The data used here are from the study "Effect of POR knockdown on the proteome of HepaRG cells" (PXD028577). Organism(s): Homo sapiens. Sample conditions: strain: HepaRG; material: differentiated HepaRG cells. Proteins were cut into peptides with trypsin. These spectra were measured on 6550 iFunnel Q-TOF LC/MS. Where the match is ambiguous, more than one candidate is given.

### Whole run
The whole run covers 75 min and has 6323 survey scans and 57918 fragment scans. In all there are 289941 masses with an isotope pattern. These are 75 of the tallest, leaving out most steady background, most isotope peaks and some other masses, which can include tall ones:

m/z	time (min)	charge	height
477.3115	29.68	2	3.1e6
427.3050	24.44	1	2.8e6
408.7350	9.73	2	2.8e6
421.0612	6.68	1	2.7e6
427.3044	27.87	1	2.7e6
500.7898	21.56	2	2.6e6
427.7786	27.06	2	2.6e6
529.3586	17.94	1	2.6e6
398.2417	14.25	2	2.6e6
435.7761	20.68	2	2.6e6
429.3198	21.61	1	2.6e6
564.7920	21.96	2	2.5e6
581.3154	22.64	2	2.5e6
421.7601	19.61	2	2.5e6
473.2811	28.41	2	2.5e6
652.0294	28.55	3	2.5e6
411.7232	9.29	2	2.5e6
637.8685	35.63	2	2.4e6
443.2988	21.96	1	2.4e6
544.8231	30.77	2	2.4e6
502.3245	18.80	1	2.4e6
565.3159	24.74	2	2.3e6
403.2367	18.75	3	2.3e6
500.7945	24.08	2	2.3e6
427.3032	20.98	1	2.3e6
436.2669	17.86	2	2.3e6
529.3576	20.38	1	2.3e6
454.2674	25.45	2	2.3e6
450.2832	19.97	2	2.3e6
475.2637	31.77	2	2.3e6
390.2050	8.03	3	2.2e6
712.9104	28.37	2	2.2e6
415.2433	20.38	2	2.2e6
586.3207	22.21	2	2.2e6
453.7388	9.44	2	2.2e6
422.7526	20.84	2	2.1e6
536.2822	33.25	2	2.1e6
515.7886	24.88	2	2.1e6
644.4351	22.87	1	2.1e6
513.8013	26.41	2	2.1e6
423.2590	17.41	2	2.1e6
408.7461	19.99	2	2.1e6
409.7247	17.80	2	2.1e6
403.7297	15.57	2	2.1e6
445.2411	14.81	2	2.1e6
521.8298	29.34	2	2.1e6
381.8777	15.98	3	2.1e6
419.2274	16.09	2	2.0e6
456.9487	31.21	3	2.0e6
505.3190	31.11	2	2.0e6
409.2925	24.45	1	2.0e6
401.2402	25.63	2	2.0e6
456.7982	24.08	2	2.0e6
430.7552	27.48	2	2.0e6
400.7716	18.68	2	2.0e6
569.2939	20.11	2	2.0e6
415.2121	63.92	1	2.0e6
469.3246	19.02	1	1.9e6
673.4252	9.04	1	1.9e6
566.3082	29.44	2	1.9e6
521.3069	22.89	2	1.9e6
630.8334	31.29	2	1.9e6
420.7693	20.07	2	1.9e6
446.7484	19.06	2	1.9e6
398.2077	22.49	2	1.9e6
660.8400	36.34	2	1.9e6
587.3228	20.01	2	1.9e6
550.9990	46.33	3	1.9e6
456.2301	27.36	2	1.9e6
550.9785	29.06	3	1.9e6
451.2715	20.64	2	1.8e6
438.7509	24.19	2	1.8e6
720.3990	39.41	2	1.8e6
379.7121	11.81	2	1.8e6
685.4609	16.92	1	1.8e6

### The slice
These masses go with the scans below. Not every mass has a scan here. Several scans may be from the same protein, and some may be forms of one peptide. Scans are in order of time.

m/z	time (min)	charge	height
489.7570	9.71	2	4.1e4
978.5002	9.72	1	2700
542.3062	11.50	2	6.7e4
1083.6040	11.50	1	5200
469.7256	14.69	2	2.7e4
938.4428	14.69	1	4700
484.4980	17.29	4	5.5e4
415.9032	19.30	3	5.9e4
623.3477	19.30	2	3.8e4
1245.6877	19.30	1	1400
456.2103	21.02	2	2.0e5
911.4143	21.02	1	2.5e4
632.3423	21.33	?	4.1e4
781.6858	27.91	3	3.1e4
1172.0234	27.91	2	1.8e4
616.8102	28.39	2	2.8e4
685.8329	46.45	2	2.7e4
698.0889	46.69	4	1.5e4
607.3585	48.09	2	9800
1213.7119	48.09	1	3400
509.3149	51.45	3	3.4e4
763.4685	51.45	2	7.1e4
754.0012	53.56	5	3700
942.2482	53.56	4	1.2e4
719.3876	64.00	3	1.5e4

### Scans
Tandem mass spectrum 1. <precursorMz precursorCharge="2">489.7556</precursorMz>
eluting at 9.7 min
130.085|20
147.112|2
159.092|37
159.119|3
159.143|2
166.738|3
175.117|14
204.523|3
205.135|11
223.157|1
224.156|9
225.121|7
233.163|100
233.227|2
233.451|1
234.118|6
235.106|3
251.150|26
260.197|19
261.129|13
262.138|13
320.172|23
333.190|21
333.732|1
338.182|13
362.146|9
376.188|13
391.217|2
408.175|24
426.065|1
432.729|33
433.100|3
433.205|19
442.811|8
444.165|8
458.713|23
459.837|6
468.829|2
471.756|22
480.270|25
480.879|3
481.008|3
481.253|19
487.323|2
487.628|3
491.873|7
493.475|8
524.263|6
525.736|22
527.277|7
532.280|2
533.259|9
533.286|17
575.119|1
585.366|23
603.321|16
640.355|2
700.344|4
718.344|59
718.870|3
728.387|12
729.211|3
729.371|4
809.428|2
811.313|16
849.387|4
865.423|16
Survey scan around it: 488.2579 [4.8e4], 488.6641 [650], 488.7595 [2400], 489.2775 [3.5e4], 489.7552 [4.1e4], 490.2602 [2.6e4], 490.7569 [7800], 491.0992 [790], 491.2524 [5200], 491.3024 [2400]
Explained peaks: y1 175.117, y4 532.280, y5 603.321, y6 718.344, y7 865.423, y7++ 433.205, b3 376.188, y6-H2O 700.344, a2 233.163
Assignment: LFDANKDR
How sure: 0.98

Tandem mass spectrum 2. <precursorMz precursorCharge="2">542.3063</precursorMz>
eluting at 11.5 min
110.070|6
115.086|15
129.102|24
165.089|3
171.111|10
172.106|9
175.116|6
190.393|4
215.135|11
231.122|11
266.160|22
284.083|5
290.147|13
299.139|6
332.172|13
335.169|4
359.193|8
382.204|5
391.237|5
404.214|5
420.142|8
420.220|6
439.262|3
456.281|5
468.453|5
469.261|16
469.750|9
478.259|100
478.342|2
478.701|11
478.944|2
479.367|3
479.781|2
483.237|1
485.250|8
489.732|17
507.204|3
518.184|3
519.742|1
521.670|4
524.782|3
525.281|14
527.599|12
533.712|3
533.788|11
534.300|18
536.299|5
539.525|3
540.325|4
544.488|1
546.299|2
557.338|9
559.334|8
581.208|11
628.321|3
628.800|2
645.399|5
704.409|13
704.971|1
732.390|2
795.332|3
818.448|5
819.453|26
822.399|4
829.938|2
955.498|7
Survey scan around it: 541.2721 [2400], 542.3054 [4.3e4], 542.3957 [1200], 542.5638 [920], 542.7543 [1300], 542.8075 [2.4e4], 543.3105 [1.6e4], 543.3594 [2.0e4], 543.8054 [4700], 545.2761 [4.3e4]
Explained peaks: y1 175.116, y5 557.338, y6 704.409, y7 818.448, y8 955.498, y8++ 478.259, b2 266.160, b5 628.321, y4-NH3 439.262, y8-H2O++ 469.261, y8-NH3++ 469.750, precursor-NH3++ 533.788, imm H 110.070
Assignment: KHNFTPLAR
How sure: 0.99

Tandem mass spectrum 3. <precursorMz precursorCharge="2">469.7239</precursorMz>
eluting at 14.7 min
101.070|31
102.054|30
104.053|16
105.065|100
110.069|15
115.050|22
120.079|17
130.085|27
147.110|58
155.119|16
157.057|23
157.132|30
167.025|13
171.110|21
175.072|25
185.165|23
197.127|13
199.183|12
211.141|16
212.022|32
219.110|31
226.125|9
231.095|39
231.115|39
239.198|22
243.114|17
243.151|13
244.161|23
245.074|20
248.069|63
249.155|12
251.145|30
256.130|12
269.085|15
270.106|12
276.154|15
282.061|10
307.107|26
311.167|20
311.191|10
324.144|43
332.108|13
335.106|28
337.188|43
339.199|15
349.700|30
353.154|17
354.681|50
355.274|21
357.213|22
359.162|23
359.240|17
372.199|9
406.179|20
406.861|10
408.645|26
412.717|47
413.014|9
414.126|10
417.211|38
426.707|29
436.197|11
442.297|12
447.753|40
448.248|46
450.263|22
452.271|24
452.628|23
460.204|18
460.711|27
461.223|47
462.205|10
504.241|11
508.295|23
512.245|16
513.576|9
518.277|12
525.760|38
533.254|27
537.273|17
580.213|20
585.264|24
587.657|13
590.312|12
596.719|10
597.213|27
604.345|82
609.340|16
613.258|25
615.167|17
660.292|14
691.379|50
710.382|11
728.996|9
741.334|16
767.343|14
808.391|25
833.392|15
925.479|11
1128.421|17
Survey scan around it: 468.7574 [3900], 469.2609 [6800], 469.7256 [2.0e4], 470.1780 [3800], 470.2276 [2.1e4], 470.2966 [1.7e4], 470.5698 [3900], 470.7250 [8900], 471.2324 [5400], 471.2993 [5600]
Explained peaks: y1 147.110, y4 450.263, y6 604.345, y7 691.379, b2 248.069, b3 335.106, y1-NH3 130.085, y7-H2O++ 337.188, y8-H2O 833.392, a3 307.107, precursor-H2O++ 460.711, imm F 120.079
Assignment: SC(+57.02)SPGFGVK
How sure: 0.95

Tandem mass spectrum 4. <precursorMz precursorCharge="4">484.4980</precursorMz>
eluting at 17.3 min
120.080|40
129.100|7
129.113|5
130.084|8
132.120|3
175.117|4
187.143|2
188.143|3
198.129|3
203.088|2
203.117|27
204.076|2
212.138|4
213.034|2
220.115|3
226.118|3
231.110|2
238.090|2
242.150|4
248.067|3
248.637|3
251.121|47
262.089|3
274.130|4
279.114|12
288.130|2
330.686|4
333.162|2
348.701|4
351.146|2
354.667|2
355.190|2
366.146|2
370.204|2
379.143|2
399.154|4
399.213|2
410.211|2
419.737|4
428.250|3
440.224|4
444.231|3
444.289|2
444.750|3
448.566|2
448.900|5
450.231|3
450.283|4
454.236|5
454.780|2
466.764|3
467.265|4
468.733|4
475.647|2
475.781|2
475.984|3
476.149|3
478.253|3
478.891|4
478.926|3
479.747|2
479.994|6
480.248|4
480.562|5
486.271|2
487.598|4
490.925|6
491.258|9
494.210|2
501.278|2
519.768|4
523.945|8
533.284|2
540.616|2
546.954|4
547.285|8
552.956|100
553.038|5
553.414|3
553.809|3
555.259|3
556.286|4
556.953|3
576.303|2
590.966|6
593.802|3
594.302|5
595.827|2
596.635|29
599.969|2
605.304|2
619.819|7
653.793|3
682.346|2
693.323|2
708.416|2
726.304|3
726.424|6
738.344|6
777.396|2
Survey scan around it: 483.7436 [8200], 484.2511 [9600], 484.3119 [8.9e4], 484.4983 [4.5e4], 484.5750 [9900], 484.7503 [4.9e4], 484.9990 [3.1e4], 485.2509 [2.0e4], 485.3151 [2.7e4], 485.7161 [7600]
Explained peaks: nothing assigned
Assignment: no peptide assigned

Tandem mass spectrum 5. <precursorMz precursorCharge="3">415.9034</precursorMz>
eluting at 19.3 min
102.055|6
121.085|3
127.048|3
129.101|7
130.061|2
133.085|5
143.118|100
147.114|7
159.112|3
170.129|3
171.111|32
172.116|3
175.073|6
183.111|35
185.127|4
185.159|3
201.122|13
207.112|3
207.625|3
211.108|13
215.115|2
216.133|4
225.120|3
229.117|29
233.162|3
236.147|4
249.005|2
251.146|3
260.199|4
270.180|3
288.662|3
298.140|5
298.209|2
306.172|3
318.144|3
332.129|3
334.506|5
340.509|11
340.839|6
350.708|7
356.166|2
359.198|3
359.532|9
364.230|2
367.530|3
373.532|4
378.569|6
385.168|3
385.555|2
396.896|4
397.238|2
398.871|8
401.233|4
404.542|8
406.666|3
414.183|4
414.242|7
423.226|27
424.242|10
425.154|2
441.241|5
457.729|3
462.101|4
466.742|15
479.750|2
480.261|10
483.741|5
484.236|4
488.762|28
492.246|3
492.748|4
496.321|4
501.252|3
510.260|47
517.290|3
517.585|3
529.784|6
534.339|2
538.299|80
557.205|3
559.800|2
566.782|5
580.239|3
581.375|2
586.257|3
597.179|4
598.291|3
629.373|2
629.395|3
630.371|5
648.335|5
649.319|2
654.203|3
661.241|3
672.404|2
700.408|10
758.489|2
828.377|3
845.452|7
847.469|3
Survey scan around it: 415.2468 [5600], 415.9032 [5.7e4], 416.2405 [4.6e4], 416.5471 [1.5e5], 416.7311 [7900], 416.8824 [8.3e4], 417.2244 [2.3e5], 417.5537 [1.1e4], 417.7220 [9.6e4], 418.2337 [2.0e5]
Explained peaks: y4 414.242, y4++ 207.625, y6 629.373, y7 700.408, y7++ 350.708, y8 847.469, y8++ 424.242, y9++ 488.762, y10++ 538.299, y10+++ 359.198, y11+++ 396.896, b2 171.111, b3 270.180, y9-H2O++ 479.750, y10-NH3++ 529.784, a2 143.118, imm E 102.055, b2 isotope 172.116
Assignment: GIVEFASKPAAR
How sure: 0.99

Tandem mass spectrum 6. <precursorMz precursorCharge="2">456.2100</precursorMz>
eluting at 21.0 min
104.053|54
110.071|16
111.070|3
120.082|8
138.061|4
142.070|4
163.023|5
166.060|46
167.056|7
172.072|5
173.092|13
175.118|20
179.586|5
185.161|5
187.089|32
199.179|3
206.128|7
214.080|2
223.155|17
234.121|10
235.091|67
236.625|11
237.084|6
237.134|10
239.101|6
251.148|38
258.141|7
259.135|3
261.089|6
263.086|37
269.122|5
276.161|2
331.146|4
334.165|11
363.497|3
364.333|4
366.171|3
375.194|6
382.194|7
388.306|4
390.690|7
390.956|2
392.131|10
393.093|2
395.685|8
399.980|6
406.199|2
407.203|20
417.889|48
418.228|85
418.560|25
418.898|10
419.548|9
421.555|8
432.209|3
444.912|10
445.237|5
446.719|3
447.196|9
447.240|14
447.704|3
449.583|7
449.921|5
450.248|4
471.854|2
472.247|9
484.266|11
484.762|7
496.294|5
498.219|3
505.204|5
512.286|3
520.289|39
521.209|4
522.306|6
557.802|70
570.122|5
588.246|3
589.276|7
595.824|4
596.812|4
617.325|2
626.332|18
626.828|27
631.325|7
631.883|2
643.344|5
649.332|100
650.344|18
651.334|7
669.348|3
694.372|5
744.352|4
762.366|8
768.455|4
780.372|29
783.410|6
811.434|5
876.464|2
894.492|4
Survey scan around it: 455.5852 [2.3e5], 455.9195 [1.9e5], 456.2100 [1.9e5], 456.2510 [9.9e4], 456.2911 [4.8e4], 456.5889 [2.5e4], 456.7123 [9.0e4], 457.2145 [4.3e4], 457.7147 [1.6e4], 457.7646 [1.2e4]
Explained peaks: y1 175.118, y3 407.203, y4 520.289, y5 649.332, y6 780.372, y6++ 390.690, b2 263.086, b3 392.131, y2-NH3 259.135, y5-H2O 631.325, y6-H2O 762.366, a2 235.091, precursor-NH3++ 447.704, imm M 104.053
Assignment: MMEIMTR
How sure: 0.98

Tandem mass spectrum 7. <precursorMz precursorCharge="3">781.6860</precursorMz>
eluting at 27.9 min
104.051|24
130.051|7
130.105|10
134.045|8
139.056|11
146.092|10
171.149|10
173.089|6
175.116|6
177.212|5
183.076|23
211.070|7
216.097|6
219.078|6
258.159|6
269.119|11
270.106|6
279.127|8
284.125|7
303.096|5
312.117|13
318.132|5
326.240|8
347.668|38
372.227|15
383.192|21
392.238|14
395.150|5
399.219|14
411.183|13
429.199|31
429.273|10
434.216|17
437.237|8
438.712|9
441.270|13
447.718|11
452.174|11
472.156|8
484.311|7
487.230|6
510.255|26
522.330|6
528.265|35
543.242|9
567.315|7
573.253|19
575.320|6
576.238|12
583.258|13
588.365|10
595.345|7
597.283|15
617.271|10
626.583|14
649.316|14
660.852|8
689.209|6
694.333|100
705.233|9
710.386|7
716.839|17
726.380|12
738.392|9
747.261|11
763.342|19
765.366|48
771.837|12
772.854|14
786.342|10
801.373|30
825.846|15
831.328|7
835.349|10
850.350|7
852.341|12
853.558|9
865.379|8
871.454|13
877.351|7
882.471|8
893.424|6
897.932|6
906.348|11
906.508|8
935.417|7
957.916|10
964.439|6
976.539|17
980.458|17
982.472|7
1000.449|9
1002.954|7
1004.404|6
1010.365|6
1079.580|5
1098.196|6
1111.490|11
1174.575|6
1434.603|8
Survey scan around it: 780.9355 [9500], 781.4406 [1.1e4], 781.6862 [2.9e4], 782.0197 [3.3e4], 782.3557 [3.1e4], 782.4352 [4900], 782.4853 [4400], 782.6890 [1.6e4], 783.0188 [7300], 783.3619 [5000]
Explained peaks: y1 175.116, y3 434.216, y4 597.283, y5 694.333, y5++ 347.668, y6 765.366, y6++ 383.192, y7 893.424, y8 980.458, y9 1111.490, y14++ 771.837, y17++ 957.916, b4 429.199, b5 528.265, b7 801.373, y7-NH3++ 438.712, b2-H2O 183.076, b3-H2O 312.117, b4-H2O 411.183, b5-H2O 510.255, a2 173.089, internal SQ 216.097, internal SM 219.078, internal AEVV 399.219, internal EVVL 441.270, imm M 104.051
Assignment: EAEVVLC(+57.02)GGTESMSQAPYC(+57.02)VR
How sure: 0.99

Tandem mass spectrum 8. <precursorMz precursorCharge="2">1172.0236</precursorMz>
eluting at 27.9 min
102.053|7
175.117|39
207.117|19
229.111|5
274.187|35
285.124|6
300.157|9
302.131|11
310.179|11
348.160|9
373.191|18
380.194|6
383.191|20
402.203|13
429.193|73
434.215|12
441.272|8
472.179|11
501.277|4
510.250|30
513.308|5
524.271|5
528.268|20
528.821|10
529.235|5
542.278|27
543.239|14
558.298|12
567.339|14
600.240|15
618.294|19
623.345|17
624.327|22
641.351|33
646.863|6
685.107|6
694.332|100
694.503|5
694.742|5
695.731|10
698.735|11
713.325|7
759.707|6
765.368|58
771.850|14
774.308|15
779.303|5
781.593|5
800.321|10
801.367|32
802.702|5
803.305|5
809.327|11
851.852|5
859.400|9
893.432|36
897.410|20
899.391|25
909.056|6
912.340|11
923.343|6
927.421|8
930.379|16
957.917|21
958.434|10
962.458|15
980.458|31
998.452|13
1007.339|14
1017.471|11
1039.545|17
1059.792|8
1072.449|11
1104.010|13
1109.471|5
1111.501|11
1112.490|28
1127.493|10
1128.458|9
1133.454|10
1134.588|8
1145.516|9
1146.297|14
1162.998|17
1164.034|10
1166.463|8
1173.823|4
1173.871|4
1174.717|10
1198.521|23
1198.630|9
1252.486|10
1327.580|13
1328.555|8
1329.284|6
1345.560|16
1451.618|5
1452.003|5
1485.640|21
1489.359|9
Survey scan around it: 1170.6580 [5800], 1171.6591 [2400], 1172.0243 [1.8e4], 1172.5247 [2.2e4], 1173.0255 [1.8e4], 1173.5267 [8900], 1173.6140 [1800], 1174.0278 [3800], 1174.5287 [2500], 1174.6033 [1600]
Same neutral mass as scan 7, at another charge and at about the same time. Shared peaks include that scan's y3, y5, y6, y7, y8, y9, y14++ and y17++.
Explained peaks: y1 175.117, y2 274.187, y3 434.215, y5 694.332, y6 765.368, y7 893.432, y8 980.458, y9 1111.501, y10 1198.521, y11 1327.580, y13 1485.640, y14++ 771.850, y15++ 851.852, y17++ 957.917, b4 429.193, b5 528.268, b6 641.351, b7 801.367, b11 1145.516, y8-H2O 962.458, y16-H2O++ 899.391, b5-H2O 510.250, b6-H2O 623.345, b9-H2O 897.410, b10-H2O 998.452, b11-H2O 1127.493, b13-H2O 1345.560, a3 302.131, precursor-H2O++ 1162.998, internal AEV 300.157, internal VLC(+57.02) 373.191, internal EVVL 441.272
Assignment: EAEVVLC(+57.02)GGTESMSQAPYC(+57.02)VR
How sure: 0.99

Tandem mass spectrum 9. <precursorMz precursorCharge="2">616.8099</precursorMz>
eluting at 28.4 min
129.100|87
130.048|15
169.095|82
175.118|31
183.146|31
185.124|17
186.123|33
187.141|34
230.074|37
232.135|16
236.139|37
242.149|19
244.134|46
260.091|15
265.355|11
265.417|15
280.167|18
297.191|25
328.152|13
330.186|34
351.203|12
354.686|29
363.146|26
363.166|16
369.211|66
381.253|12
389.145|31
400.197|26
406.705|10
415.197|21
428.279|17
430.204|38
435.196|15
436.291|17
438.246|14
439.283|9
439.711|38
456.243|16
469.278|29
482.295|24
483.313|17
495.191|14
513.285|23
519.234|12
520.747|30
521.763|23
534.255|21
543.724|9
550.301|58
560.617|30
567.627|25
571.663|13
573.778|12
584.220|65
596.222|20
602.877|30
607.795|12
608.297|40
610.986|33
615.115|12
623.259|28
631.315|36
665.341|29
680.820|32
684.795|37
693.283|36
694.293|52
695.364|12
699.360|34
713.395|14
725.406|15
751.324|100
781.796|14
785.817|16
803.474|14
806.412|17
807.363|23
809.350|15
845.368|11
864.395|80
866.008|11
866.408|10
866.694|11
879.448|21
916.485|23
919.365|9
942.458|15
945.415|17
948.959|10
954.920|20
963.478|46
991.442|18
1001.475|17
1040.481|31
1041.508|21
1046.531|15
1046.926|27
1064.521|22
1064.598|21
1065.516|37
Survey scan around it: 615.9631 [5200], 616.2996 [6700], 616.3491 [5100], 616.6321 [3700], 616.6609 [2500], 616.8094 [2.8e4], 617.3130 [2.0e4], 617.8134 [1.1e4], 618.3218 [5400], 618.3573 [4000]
Explained peaks: y1 175.118, y2 232.135, y5 623.259, y6 694.293, y7 751.324, y8 864.395, y9 963.478, y10 1064.521, b2 169.095, b4 369.211, b5 482.295, b10 1001.475, y10-H2O 1046.531, b4-H2O 351.203, b11-H2O 1040.481, a3 242.149, precursor-H2O++ 607.795, precursor-NH3++ 608.297, internal GAME 389.145
Assignment: PATVLGAMEMGR
How sure: 0.99

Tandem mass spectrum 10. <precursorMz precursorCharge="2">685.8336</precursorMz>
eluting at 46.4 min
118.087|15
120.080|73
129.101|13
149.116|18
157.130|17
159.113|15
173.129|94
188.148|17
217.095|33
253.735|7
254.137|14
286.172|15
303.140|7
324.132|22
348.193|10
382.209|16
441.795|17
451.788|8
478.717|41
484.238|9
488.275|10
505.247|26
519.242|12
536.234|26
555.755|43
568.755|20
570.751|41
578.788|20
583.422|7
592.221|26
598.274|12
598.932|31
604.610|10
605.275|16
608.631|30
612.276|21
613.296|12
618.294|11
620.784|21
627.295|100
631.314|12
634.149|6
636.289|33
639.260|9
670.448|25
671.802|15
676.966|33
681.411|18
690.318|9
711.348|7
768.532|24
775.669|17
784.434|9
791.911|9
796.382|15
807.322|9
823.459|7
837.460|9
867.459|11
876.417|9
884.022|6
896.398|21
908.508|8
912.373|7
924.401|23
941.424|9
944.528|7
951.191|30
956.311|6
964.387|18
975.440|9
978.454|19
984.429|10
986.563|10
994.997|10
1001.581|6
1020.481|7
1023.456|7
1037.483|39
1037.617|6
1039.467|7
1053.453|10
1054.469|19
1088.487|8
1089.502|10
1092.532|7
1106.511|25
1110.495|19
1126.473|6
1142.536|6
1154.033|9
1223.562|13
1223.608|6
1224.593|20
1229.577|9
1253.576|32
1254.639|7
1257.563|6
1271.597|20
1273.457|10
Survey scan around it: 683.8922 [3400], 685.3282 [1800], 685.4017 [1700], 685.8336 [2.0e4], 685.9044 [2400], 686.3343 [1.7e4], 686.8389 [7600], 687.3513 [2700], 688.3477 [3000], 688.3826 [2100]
Explained peaks: y9 1023.456, y11 1257.563, b3 348.193, b9 1039.467, b10 1110.495, b10++ 555.755, y1-H2O 129.101, y6-NH3 631.314, y11-NH3++ 620.784, imm F 120.080
Assignment: LFSSQC(+57.02)GKMANK
How sure: 0.90

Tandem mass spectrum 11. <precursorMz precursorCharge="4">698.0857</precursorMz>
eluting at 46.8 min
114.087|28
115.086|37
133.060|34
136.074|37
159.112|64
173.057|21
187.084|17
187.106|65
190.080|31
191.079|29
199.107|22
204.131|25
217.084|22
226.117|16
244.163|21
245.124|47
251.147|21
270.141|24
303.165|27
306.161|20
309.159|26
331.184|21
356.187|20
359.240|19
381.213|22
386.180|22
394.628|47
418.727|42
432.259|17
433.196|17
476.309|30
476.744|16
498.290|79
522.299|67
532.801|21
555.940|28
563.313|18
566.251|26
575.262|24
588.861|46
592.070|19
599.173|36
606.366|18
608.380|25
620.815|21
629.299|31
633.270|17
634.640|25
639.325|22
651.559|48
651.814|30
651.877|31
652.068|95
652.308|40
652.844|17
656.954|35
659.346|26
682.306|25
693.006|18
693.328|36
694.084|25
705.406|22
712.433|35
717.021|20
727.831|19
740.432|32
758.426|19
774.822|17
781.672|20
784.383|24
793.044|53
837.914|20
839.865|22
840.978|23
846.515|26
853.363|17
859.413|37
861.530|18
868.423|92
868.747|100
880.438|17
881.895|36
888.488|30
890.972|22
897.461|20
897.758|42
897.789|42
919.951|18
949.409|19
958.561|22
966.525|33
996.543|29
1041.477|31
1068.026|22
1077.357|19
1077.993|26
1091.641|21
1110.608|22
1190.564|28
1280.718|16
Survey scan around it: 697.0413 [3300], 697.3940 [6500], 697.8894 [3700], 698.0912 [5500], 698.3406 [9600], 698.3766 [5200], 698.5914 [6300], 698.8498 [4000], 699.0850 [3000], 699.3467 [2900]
Explained peaks: y3 359.240, y4 522.299, y7 859.413, y16++ 881.895, y24++++ 651.559, b2 187.106, a2 159.112, imm Y 136.074, y24++++ isotope 651.814
Assignment: VSPETVDSVIMGNVLQSSSDAIYLAR, carrying a calcium ion in place of two protons (+37.947 Da) at an undetermined site
How sure: 0.30
Alternative assignments: none of these 0.70

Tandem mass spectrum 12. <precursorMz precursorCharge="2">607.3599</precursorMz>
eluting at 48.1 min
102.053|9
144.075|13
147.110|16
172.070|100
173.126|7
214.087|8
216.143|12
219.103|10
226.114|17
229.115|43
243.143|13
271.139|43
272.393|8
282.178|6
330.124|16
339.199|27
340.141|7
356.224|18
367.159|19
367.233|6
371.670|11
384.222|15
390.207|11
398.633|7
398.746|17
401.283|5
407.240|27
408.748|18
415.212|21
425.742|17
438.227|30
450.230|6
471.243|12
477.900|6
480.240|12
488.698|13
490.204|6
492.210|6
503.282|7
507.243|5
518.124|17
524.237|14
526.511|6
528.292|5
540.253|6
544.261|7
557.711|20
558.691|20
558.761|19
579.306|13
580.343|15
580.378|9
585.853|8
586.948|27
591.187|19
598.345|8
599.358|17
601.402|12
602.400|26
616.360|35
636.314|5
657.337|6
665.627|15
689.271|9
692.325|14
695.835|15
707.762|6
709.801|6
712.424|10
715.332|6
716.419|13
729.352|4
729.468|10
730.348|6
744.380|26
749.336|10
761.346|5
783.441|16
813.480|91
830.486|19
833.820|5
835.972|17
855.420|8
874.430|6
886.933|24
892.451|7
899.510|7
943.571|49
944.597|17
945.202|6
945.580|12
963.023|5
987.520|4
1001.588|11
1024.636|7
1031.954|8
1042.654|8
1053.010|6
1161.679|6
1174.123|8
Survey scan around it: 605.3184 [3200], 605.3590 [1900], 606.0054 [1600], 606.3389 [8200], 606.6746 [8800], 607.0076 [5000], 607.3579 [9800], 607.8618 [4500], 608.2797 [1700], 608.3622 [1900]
Explained peaks: y1 147.110, y4 503.282, y5 616.360, y7 830.486, y8 943.571, y9 1042.654, b1 172.070, b2 271.139, b3 384.222, b5 598.345, y6-NH3 712.424, y7-NH3 813.480, y7-NH3++ 407.240, y9-H2O 1024.636, b5-H2O 580.343, a1 144.075, a2 243.143, a3 356.224, imm E 102.053
Assignment: (+43.01)-QVITLLNELK
How sure: 0.90

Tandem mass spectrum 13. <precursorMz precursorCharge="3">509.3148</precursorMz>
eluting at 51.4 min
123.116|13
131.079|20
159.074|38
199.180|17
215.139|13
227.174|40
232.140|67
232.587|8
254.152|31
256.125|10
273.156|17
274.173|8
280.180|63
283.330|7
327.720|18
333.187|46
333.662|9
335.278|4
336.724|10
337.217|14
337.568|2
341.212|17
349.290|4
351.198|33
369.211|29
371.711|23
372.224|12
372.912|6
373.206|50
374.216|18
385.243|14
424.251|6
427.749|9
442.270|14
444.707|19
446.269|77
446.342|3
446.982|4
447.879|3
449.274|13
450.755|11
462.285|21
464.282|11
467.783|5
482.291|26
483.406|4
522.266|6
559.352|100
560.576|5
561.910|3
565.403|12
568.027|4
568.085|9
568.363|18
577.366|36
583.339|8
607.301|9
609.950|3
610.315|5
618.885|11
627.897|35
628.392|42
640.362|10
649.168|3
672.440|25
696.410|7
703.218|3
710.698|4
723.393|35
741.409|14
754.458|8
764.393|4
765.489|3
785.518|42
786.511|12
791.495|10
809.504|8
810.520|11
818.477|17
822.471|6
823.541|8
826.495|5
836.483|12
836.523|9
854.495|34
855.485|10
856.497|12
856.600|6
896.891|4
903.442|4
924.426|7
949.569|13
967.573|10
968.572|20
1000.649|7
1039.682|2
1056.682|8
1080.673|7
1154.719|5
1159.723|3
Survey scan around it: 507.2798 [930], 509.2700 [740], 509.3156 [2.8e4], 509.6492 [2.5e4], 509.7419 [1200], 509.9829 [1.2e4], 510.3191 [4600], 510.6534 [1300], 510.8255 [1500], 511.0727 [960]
Explained peaks: y2 232.140, y3 333.187, y4 446.269, y5 559.352, y5++ 280.180, y6 672.440, y6++ 336.724, y7 785.518, y10 1056.682, y11++ 577.366, y12++ 627.897, b2 159.074, b4 373.206, b8 741.409, b9 854.495, b10 967.573, b11 1080.673, y6-H2O++ 327.720, y11-H2O++ 568.363, y12-H2O++ 618.885, b3-H2O 254.152, b7-H2O 610.315, b8-H2O 723.393, b9-H2O 836.483, b10-H2O 949.569, a2 131.079, a9 826.495, internal IL-CO 199.180, internal IT 215.139, internal IL 227.174, internal ITPG 369.211, internal GTIL 385.243
Assignment: ASITPGTILIILTGR
How sure: 0.99

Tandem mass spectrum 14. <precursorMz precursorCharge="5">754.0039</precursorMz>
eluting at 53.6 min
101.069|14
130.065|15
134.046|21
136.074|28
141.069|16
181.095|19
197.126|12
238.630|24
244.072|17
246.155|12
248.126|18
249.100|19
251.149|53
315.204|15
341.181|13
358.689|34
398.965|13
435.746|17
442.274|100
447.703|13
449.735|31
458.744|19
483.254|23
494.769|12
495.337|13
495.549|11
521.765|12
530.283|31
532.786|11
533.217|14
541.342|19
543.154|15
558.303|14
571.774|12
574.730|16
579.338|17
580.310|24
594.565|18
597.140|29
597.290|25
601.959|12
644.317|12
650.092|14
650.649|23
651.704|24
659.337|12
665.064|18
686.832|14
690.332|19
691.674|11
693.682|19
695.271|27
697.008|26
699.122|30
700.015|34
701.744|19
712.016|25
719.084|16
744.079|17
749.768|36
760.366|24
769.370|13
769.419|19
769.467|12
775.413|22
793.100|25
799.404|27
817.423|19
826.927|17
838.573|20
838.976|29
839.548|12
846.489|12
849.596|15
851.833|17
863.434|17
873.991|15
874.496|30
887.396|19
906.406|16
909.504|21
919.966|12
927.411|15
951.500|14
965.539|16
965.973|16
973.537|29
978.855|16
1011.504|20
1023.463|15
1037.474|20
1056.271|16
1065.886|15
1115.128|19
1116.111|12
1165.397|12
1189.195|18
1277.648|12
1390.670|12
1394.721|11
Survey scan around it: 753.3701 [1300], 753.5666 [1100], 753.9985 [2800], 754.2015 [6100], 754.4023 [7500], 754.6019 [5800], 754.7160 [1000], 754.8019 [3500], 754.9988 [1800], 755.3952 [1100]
Explained peaks: y2 246.155, y4 442.274, y5 541.342, y17++ 873.991, y18++ 909.504, y19++ 973.537, y22++ 1115.128, b2 251.149, b7++ 358.689, b8 817.423, b9++ 458.744, b12++ 580.310, b14 1390.670, b15++ 769.370, y11-NH3++ 579.338, b8-H2O 799.404, b9-H2O++ 449.735, b14-H2O++ 686.832, b15-H2O++ 760.366, b19-H2O++ 965.973, internal PSVQA 483.254, imm Q 101.069, y17++ isotope 874.496
Assignment: LHPAPEATVAATC(+57.02)AFPSVQAAVDSTVHILQAAVPVAR
How sure: 0.90

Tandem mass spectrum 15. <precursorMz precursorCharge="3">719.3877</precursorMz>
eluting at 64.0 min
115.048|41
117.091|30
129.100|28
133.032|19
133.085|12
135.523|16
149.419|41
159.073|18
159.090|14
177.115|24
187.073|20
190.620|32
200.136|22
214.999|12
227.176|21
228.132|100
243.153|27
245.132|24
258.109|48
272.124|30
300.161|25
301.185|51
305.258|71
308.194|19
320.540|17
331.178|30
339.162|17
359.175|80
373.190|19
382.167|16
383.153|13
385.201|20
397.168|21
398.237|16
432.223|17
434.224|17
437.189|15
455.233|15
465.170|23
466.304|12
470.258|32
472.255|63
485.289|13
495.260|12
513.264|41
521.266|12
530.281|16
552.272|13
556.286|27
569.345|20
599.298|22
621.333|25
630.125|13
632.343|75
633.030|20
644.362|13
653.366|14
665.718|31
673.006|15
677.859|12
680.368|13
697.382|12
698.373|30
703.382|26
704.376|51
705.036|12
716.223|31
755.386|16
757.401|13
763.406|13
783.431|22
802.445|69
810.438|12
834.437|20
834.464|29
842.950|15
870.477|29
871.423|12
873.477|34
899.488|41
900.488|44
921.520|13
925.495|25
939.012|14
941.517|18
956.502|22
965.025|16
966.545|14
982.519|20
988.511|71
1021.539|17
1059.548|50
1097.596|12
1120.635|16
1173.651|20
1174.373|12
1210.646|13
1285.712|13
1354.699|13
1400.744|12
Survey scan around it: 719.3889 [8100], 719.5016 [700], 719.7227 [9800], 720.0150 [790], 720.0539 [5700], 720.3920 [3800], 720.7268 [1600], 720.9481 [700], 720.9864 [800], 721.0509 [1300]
Explained peaks: nothing assigned
Assignment: no reliable match

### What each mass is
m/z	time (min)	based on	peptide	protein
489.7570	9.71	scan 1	LFDANKDR	GPI
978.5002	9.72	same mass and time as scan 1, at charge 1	LFDANKDR	GPI
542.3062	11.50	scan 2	KHNFTPLAR	ACAA2
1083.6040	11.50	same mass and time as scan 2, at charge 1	KHNFTPLAR	ACAA2
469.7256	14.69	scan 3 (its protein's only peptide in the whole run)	SC(+57.02)SPGFGVK	CD40 (rests on one peptide)
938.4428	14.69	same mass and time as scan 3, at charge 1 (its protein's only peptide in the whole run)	SC(+57.02)SPGFGVK	CD40 (rests on one peptide)
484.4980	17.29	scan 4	unlabelled	-
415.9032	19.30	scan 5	GIVEFASKPAAR	SFPQ
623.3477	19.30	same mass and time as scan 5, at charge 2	GIVEFASKPAAR	SFPQ
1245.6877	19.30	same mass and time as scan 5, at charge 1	GIVEFASKPAAR	SFPQ
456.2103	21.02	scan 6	MMEIMTR	RPS3A
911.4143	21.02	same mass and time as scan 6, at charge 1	MMEIMTR	RPS3A
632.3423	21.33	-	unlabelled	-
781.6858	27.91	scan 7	EAEVVLC(+57.02)GGTESMSQAPYC(+57.02)VR	ACAA2
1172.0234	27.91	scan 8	EAEVVLC(+57.02)GGTESMSQAPYC(+57.02)VR	ACAA2
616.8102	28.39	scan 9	PATVLGAMEMGR	AKR7A3 (or a close relative)
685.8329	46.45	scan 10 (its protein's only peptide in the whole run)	LFSSQC(+57.02)GKMANK	RGPD4 (or a close relative) (rests on one peptide)
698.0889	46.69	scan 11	VSPETVDSVIMGNVLQSSSDAIYLAR with a calcium ion in place of two protons (+37.947 Da) (unlocalised) (only a guess)	ACAA2, if the peptide is right
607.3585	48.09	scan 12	(+43.01)-QVITLLNELK	ACAA1
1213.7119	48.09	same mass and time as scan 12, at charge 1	(+43.01)-QVITLLNELK	ACAA1
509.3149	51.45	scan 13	ASITPGTILIILTGR	RPL6
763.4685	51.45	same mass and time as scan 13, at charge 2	ASITPGTILIILTGR	RPL6
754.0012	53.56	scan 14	LHPAPEATVAATC(+57.02)AFPSVQAAVDSTVHILQAAVPVAR	LDHD
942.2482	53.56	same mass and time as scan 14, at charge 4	LHPAPEATVAATC(+57.02)AFPSVQAAVDSTVHILQAAVPVAR	LDHD
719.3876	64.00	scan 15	unlabelled	-

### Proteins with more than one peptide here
- Scans 2, 7 and 8: 2 peptides of 3-ketoacyl-CoA thiolase, mitochondrial (ACAA2, P42765). These scans cover residues 110-130 and 270-278 of its 397 residues. Scan 11 may belong here too.